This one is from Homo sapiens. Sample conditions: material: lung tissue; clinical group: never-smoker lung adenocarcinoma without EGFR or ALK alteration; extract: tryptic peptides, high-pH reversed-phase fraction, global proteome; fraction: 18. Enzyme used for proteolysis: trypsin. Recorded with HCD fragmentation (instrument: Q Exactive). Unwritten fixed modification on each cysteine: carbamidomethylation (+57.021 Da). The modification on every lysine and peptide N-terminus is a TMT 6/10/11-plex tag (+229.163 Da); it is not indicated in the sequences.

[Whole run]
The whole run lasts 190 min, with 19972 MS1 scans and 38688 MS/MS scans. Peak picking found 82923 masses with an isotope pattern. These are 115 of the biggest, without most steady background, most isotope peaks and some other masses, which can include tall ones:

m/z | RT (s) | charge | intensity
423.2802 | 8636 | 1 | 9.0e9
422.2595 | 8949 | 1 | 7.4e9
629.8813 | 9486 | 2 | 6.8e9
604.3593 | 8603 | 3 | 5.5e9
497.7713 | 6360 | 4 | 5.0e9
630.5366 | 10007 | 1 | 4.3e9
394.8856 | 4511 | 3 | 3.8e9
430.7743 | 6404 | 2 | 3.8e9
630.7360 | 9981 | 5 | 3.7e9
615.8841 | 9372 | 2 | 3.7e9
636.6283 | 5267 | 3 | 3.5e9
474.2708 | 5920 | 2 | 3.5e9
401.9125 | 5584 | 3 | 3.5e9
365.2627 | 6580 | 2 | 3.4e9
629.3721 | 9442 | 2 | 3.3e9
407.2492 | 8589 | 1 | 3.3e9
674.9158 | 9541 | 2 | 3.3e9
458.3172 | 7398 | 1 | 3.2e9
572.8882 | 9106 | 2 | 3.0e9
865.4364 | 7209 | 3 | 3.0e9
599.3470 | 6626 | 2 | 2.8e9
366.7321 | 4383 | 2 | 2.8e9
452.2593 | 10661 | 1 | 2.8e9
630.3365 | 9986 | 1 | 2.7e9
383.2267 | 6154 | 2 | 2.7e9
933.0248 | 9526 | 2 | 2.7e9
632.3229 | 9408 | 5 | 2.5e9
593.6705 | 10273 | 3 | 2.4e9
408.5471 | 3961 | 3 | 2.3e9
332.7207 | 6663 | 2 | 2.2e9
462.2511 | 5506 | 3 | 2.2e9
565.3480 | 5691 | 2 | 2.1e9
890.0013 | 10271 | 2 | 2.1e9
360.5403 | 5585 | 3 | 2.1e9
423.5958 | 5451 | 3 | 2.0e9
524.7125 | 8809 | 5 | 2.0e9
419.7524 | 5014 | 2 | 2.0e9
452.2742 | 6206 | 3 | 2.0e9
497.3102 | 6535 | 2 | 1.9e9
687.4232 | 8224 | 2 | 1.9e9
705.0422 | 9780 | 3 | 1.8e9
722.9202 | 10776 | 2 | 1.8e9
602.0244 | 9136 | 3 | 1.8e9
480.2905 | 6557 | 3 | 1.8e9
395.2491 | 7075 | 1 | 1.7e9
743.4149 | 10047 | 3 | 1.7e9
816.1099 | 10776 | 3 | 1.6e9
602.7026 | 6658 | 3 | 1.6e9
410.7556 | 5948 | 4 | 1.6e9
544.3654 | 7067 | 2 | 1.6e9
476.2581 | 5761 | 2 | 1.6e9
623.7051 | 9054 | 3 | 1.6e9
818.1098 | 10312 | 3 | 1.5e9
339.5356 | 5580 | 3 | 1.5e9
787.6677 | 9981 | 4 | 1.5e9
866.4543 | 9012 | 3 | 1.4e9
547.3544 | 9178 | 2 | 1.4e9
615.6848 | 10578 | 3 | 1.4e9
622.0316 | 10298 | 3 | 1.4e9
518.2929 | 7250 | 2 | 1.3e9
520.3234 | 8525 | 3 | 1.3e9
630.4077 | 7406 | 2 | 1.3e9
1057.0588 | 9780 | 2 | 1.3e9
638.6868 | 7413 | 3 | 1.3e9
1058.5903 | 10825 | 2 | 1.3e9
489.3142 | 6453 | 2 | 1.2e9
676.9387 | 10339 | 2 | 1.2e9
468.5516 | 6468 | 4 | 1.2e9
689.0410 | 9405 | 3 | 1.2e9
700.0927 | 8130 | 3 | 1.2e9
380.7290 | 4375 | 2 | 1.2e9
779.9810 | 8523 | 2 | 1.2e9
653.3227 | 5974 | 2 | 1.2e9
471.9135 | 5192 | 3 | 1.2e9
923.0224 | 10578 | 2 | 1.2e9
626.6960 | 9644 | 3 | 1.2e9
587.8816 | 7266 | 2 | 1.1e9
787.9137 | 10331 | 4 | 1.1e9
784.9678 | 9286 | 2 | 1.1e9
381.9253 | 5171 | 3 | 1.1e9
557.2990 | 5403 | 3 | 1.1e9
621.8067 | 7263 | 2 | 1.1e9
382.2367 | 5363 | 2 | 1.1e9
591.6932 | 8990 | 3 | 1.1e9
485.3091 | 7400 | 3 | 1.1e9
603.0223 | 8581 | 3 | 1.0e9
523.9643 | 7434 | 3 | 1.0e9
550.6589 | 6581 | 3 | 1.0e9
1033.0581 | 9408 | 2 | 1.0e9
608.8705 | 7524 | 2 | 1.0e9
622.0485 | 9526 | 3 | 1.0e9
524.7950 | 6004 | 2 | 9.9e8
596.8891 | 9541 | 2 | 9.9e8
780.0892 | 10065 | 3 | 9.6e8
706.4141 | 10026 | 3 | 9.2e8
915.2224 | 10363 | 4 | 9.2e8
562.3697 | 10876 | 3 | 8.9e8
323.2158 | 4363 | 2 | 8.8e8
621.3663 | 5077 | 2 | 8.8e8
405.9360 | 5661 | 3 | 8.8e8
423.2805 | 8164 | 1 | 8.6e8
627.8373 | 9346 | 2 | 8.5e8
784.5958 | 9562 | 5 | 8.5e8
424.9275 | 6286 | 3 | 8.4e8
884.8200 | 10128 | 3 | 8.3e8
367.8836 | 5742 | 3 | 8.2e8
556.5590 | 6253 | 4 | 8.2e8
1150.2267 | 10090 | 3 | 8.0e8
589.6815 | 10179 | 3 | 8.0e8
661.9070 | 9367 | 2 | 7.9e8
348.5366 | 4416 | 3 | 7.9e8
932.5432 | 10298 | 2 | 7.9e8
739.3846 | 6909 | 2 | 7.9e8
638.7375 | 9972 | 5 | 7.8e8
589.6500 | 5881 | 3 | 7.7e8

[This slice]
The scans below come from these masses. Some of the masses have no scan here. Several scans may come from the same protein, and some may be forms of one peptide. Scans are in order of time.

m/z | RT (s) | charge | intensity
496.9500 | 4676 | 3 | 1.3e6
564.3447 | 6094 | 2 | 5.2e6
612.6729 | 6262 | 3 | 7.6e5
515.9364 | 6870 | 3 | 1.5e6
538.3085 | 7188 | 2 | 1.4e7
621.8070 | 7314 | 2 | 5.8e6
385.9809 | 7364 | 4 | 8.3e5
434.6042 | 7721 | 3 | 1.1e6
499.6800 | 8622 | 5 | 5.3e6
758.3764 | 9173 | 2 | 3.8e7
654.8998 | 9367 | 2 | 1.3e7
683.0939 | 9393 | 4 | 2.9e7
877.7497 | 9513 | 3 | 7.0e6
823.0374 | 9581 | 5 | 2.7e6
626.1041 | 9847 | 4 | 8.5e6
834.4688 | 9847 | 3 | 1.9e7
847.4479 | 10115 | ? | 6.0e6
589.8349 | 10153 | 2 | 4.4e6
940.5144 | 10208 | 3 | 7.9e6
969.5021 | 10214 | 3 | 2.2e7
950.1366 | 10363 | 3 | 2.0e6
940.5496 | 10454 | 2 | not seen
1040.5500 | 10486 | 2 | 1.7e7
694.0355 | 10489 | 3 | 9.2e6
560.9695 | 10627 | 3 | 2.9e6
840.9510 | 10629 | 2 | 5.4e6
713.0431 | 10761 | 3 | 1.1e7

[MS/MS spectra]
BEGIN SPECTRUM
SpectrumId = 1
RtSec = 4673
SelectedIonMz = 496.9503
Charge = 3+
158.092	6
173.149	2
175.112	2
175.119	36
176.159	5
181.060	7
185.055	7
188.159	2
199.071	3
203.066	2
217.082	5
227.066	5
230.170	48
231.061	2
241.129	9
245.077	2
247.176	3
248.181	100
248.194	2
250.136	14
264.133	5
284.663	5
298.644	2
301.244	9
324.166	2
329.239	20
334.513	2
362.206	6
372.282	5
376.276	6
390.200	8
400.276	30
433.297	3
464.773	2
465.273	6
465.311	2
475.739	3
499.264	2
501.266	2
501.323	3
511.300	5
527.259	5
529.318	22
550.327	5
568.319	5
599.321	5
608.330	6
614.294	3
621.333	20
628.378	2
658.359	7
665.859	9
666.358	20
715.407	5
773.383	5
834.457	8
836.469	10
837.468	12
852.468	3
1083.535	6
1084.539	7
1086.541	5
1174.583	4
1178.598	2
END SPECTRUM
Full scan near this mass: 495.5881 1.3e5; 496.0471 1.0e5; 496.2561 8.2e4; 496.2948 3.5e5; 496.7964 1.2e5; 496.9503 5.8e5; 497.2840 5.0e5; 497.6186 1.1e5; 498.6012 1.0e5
Peak identities: nothing assigned
Leading candidate: unassigned

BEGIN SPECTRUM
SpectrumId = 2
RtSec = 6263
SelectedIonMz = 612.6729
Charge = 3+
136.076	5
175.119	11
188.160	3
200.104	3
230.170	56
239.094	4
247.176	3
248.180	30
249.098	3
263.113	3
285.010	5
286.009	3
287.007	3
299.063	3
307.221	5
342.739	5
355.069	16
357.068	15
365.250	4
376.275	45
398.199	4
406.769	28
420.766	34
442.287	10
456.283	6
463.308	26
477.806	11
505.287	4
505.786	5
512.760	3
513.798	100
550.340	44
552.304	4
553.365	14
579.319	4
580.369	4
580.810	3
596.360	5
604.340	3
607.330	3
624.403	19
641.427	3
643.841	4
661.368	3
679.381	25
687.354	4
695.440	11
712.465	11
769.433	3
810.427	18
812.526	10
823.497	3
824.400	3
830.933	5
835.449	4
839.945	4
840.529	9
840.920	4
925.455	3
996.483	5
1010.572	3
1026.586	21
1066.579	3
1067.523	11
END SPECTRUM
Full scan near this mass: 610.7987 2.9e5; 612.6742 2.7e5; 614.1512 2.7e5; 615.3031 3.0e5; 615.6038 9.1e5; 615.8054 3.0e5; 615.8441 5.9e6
Peak identities:
200.10  int(AQ)
230.17  whole tag
376.28  y1
420.77  b6(2+)
456.28  b7(2+)
463.31  y2
505.29  b8-NH3(2+)
505.79  b8-NH3(2+) iso1
513.80  b8(2+)
550.34  y3
553.37  b3-NH3
579.32  b9(2+)
624.40  b4-NH3
641.43  b4
643.84  b10(2+)
661.37  y4-H2O
679.38  y4
687.35  b11(2+)
695.44  b5-NH3
712.47  b5
810.43  y5
812.53  a6
823.50  b6-NH3
840.53  b6
925.46  y6
996.48  y7
1026.59  b8
Leading candidate: RLAAAQADMESSK
Confidence: high
From: Guanylate kinase (GUK1, Q16774)

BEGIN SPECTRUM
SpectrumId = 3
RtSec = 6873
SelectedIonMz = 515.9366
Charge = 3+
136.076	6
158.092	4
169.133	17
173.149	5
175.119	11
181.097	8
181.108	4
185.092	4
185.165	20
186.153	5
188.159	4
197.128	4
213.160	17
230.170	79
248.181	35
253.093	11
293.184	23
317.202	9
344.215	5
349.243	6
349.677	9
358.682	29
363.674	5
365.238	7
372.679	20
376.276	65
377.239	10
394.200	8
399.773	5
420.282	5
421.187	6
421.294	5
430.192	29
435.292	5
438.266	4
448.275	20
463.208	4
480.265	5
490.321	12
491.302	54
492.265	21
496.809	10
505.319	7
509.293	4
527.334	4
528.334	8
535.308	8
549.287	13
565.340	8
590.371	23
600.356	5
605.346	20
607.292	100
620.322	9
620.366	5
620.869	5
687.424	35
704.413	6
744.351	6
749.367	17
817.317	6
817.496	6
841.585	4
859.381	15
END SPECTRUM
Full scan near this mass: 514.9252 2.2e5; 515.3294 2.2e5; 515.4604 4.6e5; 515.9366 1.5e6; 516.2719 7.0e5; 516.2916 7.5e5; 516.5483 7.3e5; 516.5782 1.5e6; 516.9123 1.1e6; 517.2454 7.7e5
Peak identities:
169.13  int(PV-CO)
197.13  int(PV)
230.17  whole tag
253.09  int(DH)
344.22  y4(2+)
349.24  a1
363.67  b4-H2O(2+)
372.68  b4(2+)
376.28  y1
377.24  b1
421.19  b5-H2O(2+)
430.19  b5(2+)
491.30  y2
492.27  b2
590.37  y3
607.29  b3
687.42  y4
744.35  b4
859.38  b5
Leading candidate: FDDHDPVDK
Confidence: high
From: Heterogeneous nuclear ribonucleoproteins A2/B1 (HNRNPA2B1, P22626)

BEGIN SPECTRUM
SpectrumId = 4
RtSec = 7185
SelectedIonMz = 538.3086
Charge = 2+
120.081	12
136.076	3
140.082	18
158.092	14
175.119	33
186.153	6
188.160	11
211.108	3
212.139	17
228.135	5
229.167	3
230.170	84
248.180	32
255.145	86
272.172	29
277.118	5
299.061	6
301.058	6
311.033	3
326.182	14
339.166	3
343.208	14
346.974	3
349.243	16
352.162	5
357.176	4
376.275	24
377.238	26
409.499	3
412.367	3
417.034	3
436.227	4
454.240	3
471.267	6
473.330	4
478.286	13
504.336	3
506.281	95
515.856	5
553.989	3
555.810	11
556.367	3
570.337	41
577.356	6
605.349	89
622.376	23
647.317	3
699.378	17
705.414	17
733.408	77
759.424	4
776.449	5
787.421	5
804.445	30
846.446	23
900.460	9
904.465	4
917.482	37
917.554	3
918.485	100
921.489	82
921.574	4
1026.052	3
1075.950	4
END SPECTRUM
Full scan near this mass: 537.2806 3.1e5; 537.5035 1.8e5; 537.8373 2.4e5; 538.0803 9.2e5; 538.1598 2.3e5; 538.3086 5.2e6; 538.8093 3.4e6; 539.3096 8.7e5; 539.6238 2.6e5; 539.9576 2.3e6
Peak identities:
120.08  Imm-F
158.09  y1-NH3
175.12  y1
228.14  int(VQ)
230.17  whole tag
255.15  y2-NH3
272.17  y2
326.18  y3-NH3
339.17  int(EVQ-H2O)
343.21  y3
349.24  a1
357.18  int(EVQ)
377.24  b1
454.24  y4-NH3
471.27  y4
478.29  a2
506.28  b2
570.34  y5
577.36  a3
605.35  b3
699.38  y6
705.41  a4
733.41  b4
776.45  a5
787.42  b5-NH3
804.45  b5
Leading candidate: FEVQAPR
Confidence: high
From: 2'-5'-oligoadenylate synthase 1 (OAS1, P00973)

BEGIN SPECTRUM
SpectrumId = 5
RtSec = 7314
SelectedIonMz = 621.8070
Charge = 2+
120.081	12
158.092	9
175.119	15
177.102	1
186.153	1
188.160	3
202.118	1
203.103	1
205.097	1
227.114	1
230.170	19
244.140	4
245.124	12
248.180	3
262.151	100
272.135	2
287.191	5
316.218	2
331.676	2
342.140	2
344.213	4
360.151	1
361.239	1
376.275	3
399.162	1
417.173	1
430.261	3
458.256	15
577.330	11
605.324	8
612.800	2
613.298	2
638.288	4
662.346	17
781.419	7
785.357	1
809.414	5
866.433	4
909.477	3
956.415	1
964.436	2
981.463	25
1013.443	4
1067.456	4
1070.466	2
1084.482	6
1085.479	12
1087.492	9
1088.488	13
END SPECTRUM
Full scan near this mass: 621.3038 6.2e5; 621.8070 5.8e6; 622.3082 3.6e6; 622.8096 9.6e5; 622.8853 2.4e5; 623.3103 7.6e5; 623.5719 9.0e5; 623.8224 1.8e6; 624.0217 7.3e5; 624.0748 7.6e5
Peak identities:
120.08  Imm-F
158.09  y1-NH3
175.12  y1
177.10  int(FG-CO)
205.10  int(FG)
230.17  whole tag
244.14  y2-H2O
245.12  y2-NH3
262.15  y2
287.19  b1
316.22  a2
344.21  b2
360.15  y3-NH3
417.17  y4-NH3
430.26  a3
458.26  b3
577.33  a4
605.32  b4
612.80  parent-H2O(2+)
613.30  parent-NH3(2+)
638.29  y6
662.35  b5
781.42  a6
785.36  y7
809.41  b6
866.43  b7
956.42  y9
964.44  b8-NH3
981.46  b8
Leading candidate: GGNFGFGDSR
Confidence: high
From: Heterogeneous nuclear ribonucleoproteins A2/B1 (HNRNPA2B1, P22626)

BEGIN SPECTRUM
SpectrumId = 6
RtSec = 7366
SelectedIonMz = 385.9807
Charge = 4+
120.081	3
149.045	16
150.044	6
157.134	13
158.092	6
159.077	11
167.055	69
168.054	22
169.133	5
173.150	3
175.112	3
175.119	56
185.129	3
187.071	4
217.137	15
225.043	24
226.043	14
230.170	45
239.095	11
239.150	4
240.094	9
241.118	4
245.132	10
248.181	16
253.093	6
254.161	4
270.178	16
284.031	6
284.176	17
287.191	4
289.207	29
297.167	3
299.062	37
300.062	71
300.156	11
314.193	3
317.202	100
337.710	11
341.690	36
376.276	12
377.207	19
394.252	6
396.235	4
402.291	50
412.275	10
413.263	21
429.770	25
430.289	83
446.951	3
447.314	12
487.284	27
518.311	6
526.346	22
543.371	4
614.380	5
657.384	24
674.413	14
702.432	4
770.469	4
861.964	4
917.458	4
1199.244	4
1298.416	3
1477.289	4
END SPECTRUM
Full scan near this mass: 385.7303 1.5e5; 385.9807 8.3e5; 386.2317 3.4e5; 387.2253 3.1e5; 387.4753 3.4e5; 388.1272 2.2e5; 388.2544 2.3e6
Peak identities: nothing assigned
Leading candidate: none found

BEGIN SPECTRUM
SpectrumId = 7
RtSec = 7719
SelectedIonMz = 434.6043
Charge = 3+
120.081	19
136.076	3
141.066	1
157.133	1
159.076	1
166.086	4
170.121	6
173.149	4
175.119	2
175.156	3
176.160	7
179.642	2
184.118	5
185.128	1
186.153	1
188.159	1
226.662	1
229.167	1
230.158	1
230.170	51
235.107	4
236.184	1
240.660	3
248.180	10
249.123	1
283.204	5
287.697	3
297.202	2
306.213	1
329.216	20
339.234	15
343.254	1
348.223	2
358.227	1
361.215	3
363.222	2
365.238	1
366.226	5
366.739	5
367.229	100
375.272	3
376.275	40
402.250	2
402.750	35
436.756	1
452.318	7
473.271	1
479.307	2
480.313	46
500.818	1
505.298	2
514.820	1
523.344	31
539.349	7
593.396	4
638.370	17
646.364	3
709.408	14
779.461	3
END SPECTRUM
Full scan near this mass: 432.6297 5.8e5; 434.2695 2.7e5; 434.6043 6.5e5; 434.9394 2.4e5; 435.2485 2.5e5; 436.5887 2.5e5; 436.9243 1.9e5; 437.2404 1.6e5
Peak identities:
120.08  Imm-F
157.13  int(LA-CO)
184.12  b1(2+)
185.13  int(LA)
230.17  whole tag
240.66  b2(2+)
297.20  b3(2+)
339.23  a1
367.23  b1
376.28  y1
452.32  a2
480.31  b2
523.34  y2
593.40  b3
638.37  y3
709.41  y4
779.46  b5
Leading candidate: HILAN[Deamidated]FK
Confidence: high
From: Translationally-controlled tumor protein (TPT1, P13693) (or a close relative)

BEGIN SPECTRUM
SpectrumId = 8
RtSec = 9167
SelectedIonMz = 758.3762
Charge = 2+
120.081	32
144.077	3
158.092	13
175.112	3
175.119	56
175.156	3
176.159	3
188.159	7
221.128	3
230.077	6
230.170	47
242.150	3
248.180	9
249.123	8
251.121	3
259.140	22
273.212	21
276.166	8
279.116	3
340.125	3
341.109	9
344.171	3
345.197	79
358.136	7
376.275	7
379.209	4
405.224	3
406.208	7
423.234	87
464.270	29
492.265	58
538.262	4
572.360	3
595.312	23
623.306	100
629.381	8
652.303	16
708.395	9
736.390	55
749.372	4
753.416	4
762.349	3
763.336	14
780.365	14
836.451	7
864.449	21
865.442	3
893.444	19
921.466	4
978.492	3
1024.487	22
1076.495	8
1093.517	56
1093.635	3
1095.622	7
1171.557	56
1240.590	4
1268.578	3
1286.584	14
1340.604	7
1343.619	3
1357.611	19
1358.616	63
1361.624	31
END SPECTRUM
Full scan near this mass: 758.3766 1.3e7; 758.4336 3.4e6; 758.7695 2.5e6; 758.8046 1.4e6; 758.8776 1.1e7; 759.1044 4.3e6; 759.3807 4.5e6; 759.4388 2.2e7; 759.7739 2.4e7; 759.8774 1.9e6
Peak identities:
120.08  Imm-F
158.09  y1-NH3
175.12  y1
221.13  int(FT-CO)
230.08  int(GGD)
230.17  whole tag
242.15  int(IQ)
249.12  int(FT)
251.12  int(FM-CO)
259.14  y2-NH3
276.17  y2
279.12  int(FM)
345.20  b1
358.14  int(QGGD)
405.22  y3-H2O
406.21  y3-NH3
423.23  y3
464.27  a2
492.27  b2
538.26  y4
595.31  a3
623.31  b3
652.30  y6
708.40  a4
736.39  b4
749.37  parent-H2O(2+)
762.35  y7-H2O
763.34  y7-NH3
780.37  y7
836.45  a5
864.45  b5
893.44  y8
921.47  b6
978.49  b7
1024.49  y9
1076.50  b8-NH3
1093.52  b8
1171.56  y10
1240.59  b9
Leading candidate: DFMIQGGDFTR
Confidence: high
From: Peptidyl-prolyl cis-trans isomerase B (PPIB, P23284)

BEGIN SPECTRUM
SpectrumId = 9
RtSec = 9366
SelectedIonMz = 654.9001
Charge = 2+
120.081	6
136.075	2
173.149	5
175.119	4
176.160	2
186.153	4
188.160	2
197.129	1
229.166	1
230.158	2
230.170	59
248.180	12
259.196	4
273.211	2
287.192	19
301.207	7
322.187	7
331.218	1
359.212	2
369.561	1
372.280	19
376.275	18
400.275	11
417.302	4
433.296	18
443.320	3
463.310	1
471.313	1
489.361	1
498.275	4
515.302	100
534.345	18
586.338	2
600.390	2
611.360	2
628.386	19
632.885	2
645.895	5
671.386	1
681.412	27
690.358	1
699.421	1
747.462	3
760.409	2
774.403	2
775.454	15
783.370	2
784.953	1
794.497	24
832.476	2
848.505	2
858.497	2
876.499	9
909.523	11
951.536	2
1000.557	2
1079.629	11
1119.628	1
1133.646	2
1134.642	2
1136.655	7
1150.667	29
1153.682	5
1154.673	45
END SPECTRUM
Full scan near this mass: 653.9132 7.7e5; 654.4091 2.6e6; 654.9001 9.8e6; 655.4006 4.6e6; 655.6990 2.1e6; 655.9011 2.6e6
Peak identities:
120.08  Imm-F
230.17  whole tag
259.20  a1
287.19  b1
372.28  a2
376.28  y1
400.28  b2
433.30  y2
515.30  b3
534.35  y3
600.39  a4
628.39  b4
645.90  parent-H2O(2+)
681.41  y4
747.46  a5
775.45  b5
794.50  y5
848.51  a6
858.50  b6-H2O
876.50  b6
909.52  y6
Leading candidate: GIDIFTGK
Confidence: high
From: Eukaryotic translation initiation factor 5A-1 (EIF5A, P63241) (or a close relative)

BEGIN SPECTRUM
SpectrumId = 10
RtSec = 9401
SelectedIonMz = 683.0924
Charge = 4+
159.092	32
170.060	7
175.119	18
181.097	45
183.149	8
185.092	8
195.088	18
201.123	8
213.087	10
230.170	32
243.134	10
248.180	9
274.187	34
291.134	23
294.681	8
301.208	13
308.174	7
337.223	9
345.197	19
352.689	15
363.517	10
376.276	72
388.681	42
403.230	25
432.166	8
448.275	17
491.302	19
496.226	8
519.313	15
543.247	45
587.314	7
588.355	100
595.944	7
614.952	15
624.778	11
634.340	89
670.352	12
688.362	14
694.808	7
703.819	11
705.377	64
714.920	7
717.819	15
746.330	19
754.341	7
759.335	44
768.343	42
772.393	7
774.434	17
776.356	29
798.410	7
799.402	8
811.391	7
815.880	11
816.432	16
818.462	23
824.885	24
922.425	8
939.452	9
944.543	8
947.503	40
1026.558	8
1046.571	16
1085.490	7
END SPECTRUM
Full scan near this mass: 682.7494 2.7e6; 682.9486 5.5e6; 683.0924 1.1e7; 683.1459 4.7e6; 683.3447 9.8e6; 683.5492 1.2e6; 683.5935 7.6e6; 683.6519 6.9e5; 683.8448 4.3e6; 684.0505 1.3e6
Peak identities:
159.09  Imm-W
185.09  int(DP-CO)
195.09  int(HG)
213.09  int(DP)
230.17  whole tag
294.68  y3(2+)
308.17  int(IHG)
345.20  b1
376.28  y1
388.68  b4(2+)
432.17  int(CRD)
491.30  y2
543.25  b7(2+)
588.36  y3
595.94  b12(3+)
614.95  b13(3+)
624.78  b8(2+)
717.82  b9(2+)
759.34  b4-NH3
768.34  b10(2+)
774.43  y4
776.36  b4
815.88  b11-H2O(2+)
824.89  b11(2+)
944.54  y6
1085.49  b7
Leading candidate: DCRDPPDYWTIHGLWPDK
Confidence: high
From: Ribonuclease T2 (RNASET2, O00584)

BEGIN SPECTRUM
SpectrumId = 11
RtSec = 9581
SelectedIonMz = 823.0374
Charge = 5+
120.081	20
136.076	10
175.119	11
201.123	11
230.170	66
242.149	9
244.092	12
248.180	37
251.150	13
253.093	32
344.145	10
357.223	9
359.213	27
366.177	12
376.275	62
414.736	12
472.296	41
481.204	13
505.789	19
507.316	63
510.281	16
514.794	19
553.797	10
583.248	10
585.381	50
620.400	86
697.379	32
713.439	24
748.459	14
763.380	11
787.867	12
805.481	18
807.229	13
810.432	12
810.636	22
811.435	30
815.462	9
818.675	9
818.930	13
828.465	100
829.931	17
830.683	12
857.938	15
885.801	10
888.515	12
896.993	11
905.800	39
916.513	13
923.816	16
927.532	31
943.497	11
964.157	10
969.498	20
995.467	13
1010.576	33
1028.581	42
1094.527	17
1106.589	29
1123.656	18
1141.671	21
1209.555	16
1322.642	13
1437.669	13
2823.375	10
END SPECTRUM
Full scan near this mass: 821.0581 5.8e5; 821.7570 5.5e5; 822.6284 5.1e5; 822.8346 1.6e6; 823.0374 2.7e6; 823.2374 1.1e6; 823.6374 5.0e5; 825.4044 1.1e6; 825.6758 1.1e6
Peak identities:
201.12  int(VT)
230.17  whole tag
242.15  int(IQ)
244.09  int(QD)
251.15  int(LH)
253.09  int(HD)
344.15  int(DLD)
359.21  b1
366.18  int(LHD)
376.28  y1
472.30  b2
481.20  int(HDLD)
507.32  y2
583.25  int(PQGGQD)
585.38  b3
620.40  y3
697.38  b10(2+)
713.44  b4
748.46  y4
805.48  y5
811.44  b12(2+)
828.47  b5
905.80  b23(3+)
927.53  b6
943.50  b24(3+)
1010.58  b7-H2O
1028.58  b7
1106.59  b18-H2O(2+)
1123.66  b8-H2O
1141.67  b8
Leading candidate: EIIQDVTLHDLDVANARPQGGQDILSM[Oxidation]MGQLMK
Confidence: medium
Next best: EIIQDVTLHDLDVANARPQGGQDILSMM[Oxidation]GQLMK, very low
From: RuvB-like 1 (RUVBL1, Q9Y265)

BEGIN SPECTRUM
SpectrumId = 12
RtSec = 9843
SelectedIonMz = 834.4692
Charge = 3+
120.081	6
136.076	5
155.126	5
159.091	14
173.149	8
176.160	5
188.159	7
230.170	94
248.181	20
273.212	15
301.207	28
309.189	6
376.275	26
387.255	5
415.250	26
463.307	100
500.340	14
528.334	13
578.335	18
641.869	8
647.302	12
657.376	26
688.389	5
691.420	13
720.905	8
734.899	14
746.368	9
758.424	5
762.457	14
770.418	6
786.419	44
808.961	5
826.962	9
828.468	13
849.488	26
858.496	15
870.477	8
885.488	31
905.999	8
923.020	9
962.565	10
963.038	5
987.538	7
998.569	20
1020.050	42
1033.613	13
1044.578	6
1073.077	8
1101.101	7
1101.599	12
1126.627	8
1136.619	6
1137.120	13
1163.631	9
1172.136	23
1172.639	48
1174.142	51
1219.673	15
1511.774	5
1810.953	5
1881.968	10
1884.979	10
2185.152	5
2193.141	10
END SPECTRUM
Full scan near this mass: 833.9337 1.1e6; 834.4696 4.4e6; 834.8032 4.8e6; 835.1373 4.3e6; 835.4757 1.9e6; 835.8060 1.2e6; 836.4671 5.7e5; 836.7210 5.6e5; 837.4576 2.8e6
Peak identities:
230.17  whole tag
273.21  a1
301.21  b1
376.28  y1
387.26  a2
415.25  b2
463.31  y2
500.34  a3
528.33  b3
578.34  y3
641.87  b9(2+)
657.38  b4
688.39  y11(2+)
691.42  y4
734.90  b11(2+)
758.42  a5
762.46  y5
770.42  b12(2+)
786.42  b5
808.96  y13(2+)
826.96  b13(2+)
828.47  parent-H2O(3+)
849.49  y6
858.50  y14(2+)
870.48  b14(2+)
885.49  b6
906.00  b15(2+)
923.02  y15(2+)
962.57  y7
987.54  y16(2+)
998.57  b7
1020.05  b17(2+)
1033.61  y8
1101.10  y18(2+)
1101.60  y18(2+) iso1
1126.63  b8
1219.67  y10
Leading candidate: ANIEEVLQRGEALSALDSK
Confidence: high
From: Vesicle-trafficking protein SEC22b (SEC22B, O75396)

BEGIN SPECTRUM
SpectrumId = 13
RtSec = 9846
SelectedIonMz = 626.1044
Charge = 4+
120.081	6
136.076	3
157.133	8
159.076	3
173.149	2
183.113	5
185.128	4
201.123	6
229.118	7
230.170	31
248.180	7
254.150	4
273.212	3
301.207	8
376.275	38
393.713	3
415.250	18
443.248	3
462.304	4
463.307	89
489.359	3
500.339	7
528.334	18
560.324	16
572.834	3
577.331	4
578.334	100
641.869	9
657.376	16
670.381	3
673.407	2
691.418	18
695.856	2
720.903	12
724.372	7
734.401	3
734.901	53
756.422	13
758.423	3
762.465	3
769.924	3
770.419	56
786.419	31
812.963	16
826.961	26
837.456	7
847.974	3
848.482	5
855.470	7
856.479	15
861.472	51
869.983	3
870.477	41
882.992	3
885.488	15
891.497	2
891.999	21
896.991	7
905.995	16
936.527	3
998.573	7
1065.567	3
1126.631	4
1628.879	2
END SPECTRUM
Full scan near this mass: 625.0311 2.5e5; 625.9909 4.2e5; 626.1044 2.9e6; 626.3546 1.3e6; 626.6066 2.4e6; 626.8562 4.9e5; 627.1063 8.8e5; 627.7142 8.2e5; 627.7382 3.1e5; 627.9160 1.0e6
The same neutral mass as scan 12, in a different charge state and at about the same time. The peaks in common include scan 12's b12(2+), b13(2+), b14(2+), b15(2+), y1, y2, y3 and y4.
Peak identities:
157.13  int(AL-CO)
159.08  int(SA)
183.11  int(LS-H2O)
185.13  int(AL)
201.12  int(LS)
229.12  int(EV)
230.17  whole tag
273.21  a1
301.21  b1
376.28  y1
415.25  b2
463.31  y2
500.34  a3
528.33  b3
560.32  y3-H2O
578.33  y3
641.87  b9(2+)
657.38  b4
670.38  b10(2+)
673.41  y4-H2O
691.42  y4
734.40  y18(3+)
734.90  b11(2+)
758.42  a5
770.42  b12(2+)
786.42  b5
826.96  b13(2+)
861.47  b14-H2O(2+)
870.48  b14(2+)
885.49  b6
896.99  b15-H2O(2+)
906.00  b15(2+)
998.57  b7
1126.63  b8
Leading candidate: ANIEEVLQRGEALSALDSK
Confidence: high
From: Vesicle-trafficking protein SEC22b (SEC22B, O75396)

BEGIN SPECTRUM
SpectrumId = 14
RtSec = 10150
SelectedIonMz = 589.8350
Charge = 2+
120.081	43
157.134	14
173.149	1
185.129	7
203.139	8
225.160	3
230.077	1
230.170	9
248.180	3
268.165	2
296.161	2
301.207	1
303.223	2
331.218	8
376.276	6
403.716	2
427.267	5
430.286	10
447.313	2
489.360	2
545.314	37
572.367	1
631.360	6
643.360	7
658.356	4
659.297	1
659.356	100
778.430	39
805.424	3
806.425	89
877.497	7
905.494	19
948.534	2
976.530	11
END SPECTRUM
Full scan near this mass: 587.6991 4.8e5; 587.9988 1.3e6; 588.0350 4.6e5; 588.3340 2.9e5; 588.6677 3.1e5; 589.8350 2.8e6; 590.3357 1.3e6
Peak identities:
120.08  Imm-F
185.13  y2-H2O
203.14  y2
230.08  int(DN)
230.17  whole tag
303.22  a1
331.22  b1
430.29  b2
545.31  b3
631.36  a4
659.36  b4
778.43  a5
806.43  b5
877.50  a6
905.49  b6
948.53  a7
976.53  b7
Leading candidate: TVDNFVALA
Confidence: high
From: Peptidyl-prolyl cis-trans isomerase B (PPIB, P23284)

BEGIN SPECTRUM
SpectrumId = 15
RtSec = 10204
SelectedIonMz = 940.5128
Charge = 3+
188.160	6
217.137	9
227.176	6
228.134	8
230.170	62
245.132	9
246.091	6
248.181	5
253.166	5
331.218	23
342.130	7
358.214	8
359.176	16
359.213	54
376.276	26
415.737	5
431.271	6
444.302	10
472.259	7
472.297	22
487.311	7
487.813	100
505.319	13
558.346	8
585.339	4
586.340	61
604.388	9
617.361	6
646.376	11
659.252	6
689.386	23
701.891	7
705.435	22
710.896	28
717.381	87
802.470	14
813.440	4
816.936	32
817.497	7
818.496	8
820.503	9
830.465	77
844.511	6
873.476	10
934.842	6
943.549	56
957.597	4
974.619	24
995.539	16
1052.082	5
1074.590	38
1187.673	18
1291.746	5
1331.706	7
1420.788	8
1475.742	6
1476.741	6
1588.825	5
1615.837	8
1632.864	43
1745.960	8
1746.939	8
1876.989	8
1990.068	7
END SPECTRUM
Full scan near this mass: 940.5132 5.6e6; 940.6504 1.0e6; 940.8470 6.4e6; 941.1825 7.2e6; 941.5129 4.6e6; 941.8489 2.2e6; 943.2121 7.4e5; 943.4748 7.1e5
Peak identities:
217.14  int(MI-CO)
227.18  int(II)
228.13  int(LN)
230.17  whole tag
245.13  int(MI)
246.09  int(NM)
253.17  y2(2+)
331.22  a1
342.13  int(PDE)
358.21  int(MII)
359.18  int(LNM)
359.21  b1
376.28  y1
431.27  y5(2+)
444.30  a2
472.26  int(LNMI)
472.30  b2
487.31  y2-H2O
487.81  y6(2+)
505.32  y2
558.35  a3
586.34  b3
604.39  y3
646.38  y9(2+)
659.25  int(PDETTD)
689.39  a4
701.89  y10-H2O(2+)
705.44  y4
710.90  y10(2+)
717.38  b4
802.47  a5
813.44  b5-NH3
816.94  y12(2+)
830.47  b5
844.51  y5-NH3
873.48  y13(2+)
934.84  parent-NH3(3+)
943.55  b6
957.60  y6-NH3
974.62  y6
995.54  y15(2+)
1052.08  y16(2+)
1074.59  b7
1187.67  b8
1291.75  y9
1420.79  y10
1615.84  y12-NH3
1632.86  y12
1745.96  y13
1876.99  y14
1990.07  y15
Leading candidate: ELNMIIMLPDETTDLRTVEK
Confidence: high
From: Serpin B6 (SERPINB6, P35237)

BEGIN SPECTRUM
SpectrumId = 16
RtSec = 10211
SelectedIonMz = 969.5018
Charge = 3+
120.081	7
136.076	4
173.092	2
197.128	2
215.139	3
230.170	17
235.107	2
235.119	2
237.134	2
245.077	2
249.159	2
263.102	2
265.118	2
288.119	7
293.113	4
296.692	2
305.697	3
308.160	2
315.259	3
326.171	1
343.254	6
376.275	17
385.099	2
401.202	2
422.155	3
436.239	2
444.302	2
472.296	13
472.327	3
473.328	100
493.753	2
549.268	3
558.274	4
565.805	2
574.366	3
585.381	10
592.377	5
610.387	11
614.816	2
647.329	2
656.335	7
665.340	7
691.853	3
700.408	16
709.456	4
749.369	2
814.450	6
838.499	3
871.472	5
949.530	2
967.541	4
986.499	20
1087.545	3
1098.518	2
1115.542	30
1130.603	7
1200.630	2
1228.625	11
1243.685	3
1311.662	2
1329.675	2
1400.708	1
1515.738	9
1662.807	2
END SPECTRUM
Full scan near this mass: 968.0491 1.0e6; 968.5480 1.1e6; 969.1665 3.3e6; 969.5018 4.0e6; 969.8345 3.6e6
Peak identities: nothing assigned
Leading candidate: unknown

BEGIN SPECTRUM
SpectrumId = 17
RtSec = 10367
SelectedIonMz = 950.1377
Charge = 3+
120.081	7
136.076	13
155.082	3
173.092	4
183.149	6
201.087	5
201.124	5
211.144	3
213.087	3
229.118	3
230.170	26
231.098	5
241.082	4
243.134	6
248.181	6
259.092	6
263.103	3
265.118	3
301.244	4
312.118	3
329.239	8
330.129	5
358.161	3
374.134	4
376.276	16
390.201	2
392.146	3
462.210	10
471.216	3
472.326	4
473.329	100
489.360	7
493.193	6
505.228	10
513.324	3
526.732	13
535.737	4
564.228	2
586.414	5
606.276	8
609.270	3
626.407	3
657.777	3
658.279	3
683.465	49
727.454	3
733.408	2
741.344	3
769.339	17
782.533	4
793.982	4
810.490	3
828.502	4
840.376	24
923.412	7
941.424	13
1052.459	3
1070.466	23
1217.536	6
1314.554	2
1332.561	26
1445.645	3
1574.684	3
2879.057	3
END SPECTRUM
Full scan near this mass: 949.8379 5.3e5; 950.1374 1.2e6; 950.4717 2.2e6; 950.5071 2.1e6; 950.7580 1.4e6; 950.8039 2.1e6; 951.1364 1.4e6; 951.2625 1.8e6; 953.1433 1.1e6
Peak identities:
120.08  Imm-F
136.08  Imm-Y
155.08  int(AT-H2O)
173.09  int(AT)
183.15  int(PL-CO)
201.09  int(EA)
201.12  int(DL-CO)
211.14  int(PL)
213.09  int(TE-H2O)
229.12  int(DL)
230.17  whole tag
231.10  int(TE)
241.08  int(EE-H2O)
243.13  int(LE)
259.09  int(EE)
263.10  int(FD)
265.12  int(TY)
312.12  int(EAE-H2O)
330.13  int(EAE)
358.16  int(DLE)
374.13  int(EFD-H2O)
376.28  y1
390.20  b1
392.15  int(EFD)
473.33  y2
493.19  int(TEFD)
505.23  b2
586.41  y3
606.28  b3
683.47  y4
741.34  a4
769.34  b4
782.53  y5
840.38  b5
923.41  b6-H2O
941.42  b6
1052.46  b7-H2O
1070.47  b7
1217.54  b8
1314.55  b9-H2O
1332.56  b9
1445.65  b10
1574.68  b11
Leading candidate: CDTYATEFDLEAEEYVPLPK
Confidence: high
From: RuvB-like 1 (RUVBL1, Q9Y265)

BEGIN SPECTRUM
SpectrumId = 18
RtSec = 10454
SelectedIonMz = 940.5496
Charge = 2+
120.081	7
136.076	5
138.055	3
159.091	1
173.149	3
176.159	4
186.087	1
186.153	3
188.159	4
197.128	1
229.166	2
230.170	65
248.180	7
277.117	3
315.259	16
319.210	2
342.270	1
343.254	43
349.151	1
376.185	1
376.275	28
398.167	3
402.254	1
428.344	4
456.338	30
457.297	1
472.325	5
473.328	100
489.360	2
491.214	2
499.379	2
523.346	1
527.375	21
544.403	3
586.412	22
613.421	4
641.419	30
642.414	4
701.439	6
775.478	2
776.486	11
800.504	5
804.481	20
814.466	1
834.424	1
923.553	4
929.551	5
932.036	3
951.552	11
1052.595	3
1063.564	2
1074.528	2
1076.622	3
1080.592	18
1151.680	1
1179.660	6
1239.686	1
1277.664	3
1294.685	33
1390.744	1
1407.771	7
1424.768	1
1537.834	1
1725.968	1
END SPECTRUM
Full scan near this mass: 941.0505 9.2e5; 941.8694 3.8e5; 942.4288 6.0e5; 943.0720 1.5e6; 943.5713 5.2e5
Peak identities:
120.08  Imm-F
136.08  Imm-Y
186.09  int(AN)
230.17  whole tag
277.12  int(FE)
315.26  a1
343.25  b1
349.15  int(ANY)
376.19  int(FEV)
376.28  y1
428.34  a2
456.34  b2
473.33  y2
491.21  int(FEVD)
499.38  a3
527.38  b3
586.41  y3
613.42  a4
641.42  b4
701.44  y4
776.49  a5
800.50  y5
804.48  b5
923.55  a6
929.55  y6
932.04  parent-NH3(2+)
951.55  b6
1052.60  a7
1063.56  b7-NH3
1076.62  y7
1080.59  b7
1179.66  b8
1239.69  y8
1277.66  b9-NH3
1294.69  b9
1390.74  b10-NH3
1407.77  b10
1424.77  y10
1537.83  y11
Leading candidate: LLANYFEVDIPK
Confidence: high
From: Protein argonaute-1 (AGO1, Q9UL18)

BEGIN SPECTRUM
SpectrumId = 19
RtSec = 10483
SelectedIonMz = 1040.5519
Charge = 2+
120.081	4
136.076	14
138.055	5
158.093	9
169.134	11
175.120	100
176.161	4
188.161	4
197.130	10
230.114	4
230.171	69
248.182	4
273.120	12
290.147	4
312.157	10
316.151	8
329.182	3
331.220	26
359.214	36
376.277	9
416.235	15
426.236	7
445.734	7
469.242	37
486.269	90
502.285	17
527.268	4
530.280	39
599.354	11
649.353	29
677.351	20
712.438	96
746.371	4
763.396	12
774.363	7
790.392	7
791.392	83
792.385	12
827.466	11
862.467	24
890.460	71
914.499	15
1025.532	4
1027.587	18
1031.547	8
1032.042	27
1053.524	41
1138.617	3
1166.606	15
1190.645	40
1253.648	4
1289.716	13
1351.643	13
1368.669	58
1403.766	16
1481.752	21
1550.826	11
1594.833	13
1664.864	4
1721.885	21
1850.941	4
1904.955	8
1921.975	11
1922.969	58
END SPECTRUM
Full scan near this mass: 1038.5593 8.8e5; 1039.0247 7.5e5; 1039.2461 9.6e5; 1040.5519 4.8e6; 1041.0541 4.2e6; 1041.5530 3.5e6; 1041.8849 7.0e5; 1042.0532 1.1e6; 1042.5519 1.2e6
Peak identities:
120.08  Imm-F
136.08  Imm-Y
158.09  y1-NH3
169.13  int(PV-CO)
175.12  y1
197.13  int(PV)
230.17  whole tag
273.12  y2-NH3
290.15  y2
312.16  int(PVD)
316.15  int(LSD)
331.22  a1
359.21  b1
416.24  b2
469.24  y4-NH3
486.27  y4
502.29  a3
530.28  b3
599.35  y5
649.35  a4
677.35  b4
712.44  y6
763.40  a5
774.36  b5-NH3
791.39  b5
827.47  y7
862.47  a6
890.46  b6
914.50  y8
1025.53  a7
1027.59  y9
1031.55  parent-H2O(2+)
1032.04  parent-NH3(2+)
1053.52  b7
1138.62  a8
1166.61  b8
1190.65  y10
1253.65  b9
1289.72  y11
1351.64  b10-NH3
1368.67  b10
1403.77  y12
1481.75  b11
1550.83  y13
1594.83  b12
1664.86  y14
1721.89  y15
Leading candidate: EGNFNVYLSDLIPVDR
Confidence: high
From: Polypeptide N-acetylgalactosaminyltransferase 5 (GALNT5, Q7Z7M9)

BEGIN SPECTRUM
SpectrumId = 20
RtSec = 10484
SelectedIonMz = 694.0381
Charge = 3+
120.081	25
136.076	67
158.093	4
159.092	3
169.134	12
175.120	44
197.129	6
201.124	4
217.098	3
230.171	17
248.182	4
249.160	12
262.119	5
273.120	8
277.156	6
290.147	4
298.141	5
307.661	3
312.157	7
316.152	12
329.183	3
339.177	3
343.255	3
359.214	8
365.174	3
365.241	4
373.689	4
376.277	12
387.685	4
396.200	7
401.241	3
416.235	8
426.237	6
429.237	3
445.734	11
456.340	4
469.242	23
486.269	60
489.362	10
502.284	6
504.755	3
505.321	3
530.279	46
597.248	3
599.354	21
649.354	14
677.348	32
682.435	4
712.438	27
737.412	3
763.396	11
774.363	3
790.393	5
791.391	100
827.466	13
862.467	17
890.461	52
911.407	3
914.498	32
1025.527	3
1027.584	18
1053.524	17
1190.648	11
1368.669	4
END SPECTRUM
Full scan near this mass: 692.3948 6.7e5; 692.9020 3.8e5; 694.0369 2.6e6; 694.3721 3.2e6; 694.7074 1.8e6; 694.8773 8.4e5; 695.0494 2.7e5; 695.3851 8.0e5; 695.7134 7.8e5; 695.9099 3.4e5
The same neutral mass as scan 19, in a different charge state and at about the same time. Shared peaks include scan 19's y2, y4, y5, y6, y7, y8, y9 and y10.
Peak identities:
120.08  Imm-F
136.08  Imm-Y
158.09  y1-NH3
169.13  int(PV-CO)
175.12  y1
197.13  int(PV)
201.12  int(LS)
230.17  whole tag
249.16  int(YL-CO)
262.12  int(NF)
273.12  y2-NH3
277.16  int(YL)
290.15  y2
298.14  int(LSD-H2O)
312.16  int(PVD)
316.15  int(LSD)
359.21  b1
416.24  b2
429.24  int(LSDL)
469.24  y4-NH3
486.27  y4
502.28  a3
530.28  b3
599.35  y5
649.35  a4
677.35  b4
712.44  y6
763.40  a5
774.36  b5-NH3
791.39  b5
827.47  y7
862.47  a6
890.46  b6
914.50  y8
1025.53  a7
1027.58  y9
1053.52  b7
1190.65  y10
1368.67  b10
Leading candidate: EGNFNVYLSDLIPVDR
Confidence: high
From: Polypeptide N-acetylgalactosaminyltransferase 5 (GALNT5, Q7Z7M9)

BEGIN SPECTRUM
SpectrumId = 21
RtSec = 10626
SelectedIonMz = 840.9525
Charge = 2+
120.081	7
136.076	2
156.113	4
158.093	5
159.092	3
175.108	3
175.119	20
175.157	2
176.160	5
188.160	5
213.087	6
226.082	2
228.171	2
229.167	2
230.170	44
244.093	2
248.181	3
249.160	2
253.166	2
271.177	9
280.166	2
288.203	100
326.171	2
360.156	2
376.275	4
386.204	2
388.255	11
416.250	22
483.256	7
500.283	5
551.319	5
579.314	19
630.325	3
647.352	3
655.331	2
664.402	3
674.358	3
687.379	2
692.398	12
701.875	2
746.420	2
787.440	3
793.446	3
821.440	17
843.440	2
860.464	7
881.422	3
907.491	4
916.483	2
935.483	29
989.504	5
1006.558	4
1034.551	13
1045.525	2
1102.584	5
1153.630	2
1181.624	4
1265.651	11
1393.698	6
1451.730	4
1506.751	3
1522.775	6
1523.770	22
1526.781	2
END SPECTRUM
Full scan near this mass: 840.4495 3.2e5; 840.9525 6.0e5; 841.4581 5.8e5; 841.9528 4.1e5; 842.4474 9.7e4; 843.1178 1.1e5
Peak identities:
120.08  Imm-F
136.08  Imm-Y
158.09  y1-NH3
159.09  Imm-W
175.12  y1
213.09  int(PD)
226.08  int(EN-H2O)
230.17  whole tag
244.09  int(EN)
271.18  y2-NH3
288.20  y2
326.17  int(PDL)
360.16  int(FPD)
386.20  y3-NH3
388.26  a1
416.25  b1
483.26  y4-NH3
500.28  y4
551.32  a2
579.31  b2
630.33  y5-NH3
647.35  y5
664.40  a3
692.40  b3
746.42  y6
793.45  a4
821.44  b4
843.44  y7-NH3
860.46  y7
907.49  a5
935.48  b5
989.50  y8
1006.56  a6
1034.55  b6
1102.58  y9
1153.63  a7
1181.62  b7
1265.65  y10
1393.70  b9
Leading candidate: WYLENVFPDLR
Confidence: high
From: Polypeptide N-acetylgalactosaminyltransferase 5 (GALNT5, Q7Z7M9)

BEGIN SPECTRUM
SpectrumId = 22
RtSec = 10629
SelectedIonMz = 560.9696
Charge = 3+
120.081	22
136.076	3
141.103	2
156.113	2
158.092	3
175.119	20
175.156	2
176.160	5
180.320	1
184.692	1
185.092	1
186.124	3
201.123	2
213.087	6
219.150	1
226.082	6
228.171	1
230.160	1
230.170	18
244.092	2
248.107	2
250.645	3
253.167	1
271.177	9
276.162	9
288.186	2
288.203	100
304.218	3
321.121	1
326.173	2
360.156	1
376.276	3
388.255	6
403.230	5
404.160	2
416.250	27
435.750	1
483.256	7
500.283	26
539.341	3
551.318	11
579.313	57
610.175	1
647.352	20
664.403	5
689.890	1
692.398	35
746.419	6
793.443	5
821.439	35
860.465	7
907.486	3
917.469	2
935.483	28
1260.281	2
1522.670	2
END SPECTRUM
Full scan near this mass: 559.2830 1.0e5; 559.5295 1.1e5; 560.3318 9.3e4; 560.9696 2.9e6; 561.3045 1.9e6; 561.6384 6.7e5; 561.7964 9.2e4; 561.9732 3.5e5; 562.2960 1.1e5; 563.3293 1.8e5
The same neutral mass as scan 21, in a different charge state and at about the same time. Shared peaks include that scan's b4, b5, y1, y2, y4, y5, y6 and y7.
Peak identities:
120.08  Imm-F
136.08  Imm-Y
158.09  y1-NH3
175.12  y1
185.09  int(PD-CO)
213.09  int(PD)
226.08  int(EN-H2O)
230.17  whole tag
244.09  int(EN)
250.65  y4(2+)
271.18  y2-NH3
288.20  y2
326.17  int(PDL)
360.16  int(FPD)
388.26  a1
403.23  y3
416.25  b1
483.26  y4-NH3
500.28  y4
551.32  a2
579.31  b2
647.35  y5
664.40  a3
692.40  b3
746.42  y6
793.44  a4
821.44  b4
860.47  y7
907.49  a5
917.47  b5-H2O
935.48  b5
Leading candidate: WYLENVFPDLR
Confidence: high
From: Polypeptide N-acetylgalactosaminyltransferase 5 (GALNT5, Q7Z7M9)

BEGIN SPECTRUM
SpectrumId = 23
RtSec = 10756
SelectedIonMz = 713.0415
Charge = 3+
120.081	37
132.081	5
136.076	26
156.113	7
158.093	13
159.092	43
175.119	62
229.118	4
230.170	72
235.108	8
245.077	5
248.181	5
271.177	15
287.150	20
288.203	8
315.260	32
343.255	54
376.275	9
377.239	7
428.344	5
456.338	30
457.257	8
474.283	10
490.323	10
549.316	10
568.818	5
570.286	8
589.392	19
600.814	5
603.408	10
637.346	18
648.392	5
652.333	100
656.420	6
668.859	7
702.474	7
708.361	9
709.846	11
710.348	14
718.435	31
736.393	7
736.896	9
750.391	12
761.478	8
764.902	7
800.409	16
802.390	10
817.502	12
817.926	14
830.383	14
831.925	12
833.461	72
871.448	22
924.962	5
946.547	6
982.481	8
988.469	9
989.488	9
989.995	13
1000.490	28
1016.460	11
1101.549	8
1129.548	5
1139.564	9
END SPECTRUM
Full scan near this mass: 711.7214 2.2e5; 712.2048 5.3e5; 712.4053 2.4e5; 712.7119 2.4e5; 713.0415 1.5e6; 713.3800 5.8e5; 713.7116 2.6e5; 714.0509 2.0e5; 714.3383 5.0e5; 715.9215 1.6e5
Peak identities:
120.08  Imm-F
136.08  Imm-Y
158.09  y1-NH3
159.09  Imm-W
175.12  y1
230.17  whole tag
235.11  int(AY)
271.18  y2-NH3
288.20  y2
315.26  a1
343.26  b1
428.34  a2
456.34  b2
457.26  y3-NH3
474.28  y3
568.82  b7(2+)
570.29  y8-NH3(2+)
603.41  b3
637.35  y4
652.33  y9(2+)
668.86  b9(2+)
709.85  y10(2+)
710.35  y10(2+) iso1
718.44  b4
750.39  b10(2+)
800.41  y5
831.93  b11(2+)
833.46  b5
871.45  y6
924.96  b12(2+)
982.48  y7-H2O
1000.49  y7
1139.56  y8-NH3
Leading candidate: IIFDDFREAYYWLR at M+1
Confidence: high
From: Dolichyl-diphosphooligosaccharide--protein glycosyltransferase subunit STT3A (STT3A, P46977)

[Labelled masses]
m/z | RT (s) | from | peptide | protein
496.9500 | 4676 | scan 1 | unknown | -
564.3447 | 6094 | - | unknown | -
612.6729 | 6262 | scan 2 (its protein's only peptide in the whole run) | RLAAAQADMESSK | GUK1 (rests on one peptide)
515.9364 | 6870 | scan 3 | FDDHDPVDK | HNRNPA2B1
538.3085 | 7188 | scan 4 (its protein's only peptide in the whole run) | FEVQAPR | OAS1 (rests on one peptide)
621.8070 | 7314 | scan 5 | GGNFGFGDSR | HNRNPA2B1
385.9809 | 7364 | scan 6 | unknown | -
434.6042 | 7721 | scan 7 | HILAN[Deamidated]FK | TPT1 (or a close relative)
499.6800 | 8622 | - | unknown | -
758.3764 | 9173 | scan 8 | DFMIQGGDFTR | PPIB
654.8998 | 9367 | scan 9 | GIDIFTGK | EIF5A (or a close relative)
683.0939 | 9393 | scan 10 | DCRDPPDYWTIHGLWPDK | RNASET2
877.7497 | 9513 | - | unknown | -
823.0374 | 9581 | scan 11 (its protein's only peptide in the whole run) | EIIQDVTLHDLDVANARPQGGQDILSM[Oxidation]MGQLMK (site uncertain) | RUVBL1 (rests on one peptide)
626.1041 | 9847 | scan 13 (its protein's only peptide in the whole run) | ANIEEVLQRGEALSALDSK | SEC22B (rests on one peptide)
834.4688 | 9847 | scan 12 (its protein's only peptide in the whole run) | ANIEEVLQRGEALSALDSK | SEC22B (rests on one peptide)
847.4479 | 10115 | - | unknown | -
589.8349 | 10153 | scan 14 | TVDNFVALA | PPIB
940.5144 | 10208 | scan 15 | ELNMIIMLPDETTDLRTVEK | SERPINB6
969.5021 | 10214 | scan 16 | unknown | -
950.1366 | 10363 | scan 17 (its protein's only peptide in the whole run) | CDTYATEFDLEAEEYVPLPK | RUVBL1 (rests on one peptide)
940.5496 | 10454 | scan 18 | LLANYFEVDIPK | AGO1
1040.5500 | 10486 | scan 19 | EGNFNVYLSDLIPVDR | GALNT5
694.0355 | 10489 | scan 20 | EGNFNVYLSDLIPVDR | GALNT5
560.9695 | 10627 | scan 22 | WYLENVFPDLR | GALNT5
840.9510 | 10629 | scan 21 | WYLENVFPDLR | GALNT5
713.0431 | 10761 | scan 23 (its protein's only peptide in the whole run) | IIFDDFREAYYWLR at M+1 | STT3A (rests on one peptide)

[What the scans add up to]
- Scans 3 and 5: 2 peptides of Heterogeneous nuclear ribonucleoproteins A2/B1 (HNRNPA2B1, P22626). These scans cover residues 160-168 and 204-213 of its 353 residues.
- Scans 8 and 14: 2 peptides of Peptidyl-prolyl cis-trans isomerase B (PPIB, P23284). These scans cover residues 72-80 and 99-109 of its 216 residues.
- Scans 11 and 17: 2 peptides of RuvB-like 1 (RUVBL1, Q9Y265). These scans cover residues 206-225 and 233-265 of its 456 residues.
- Scans 19, 20, 21 and 22: 2 peptides of Polypeptide N-acetylgalactosaminyltransferase 5 (GALNT5, Q7Z7M9). These scans cover residues 461-476 and 794-804 of its 940 residues.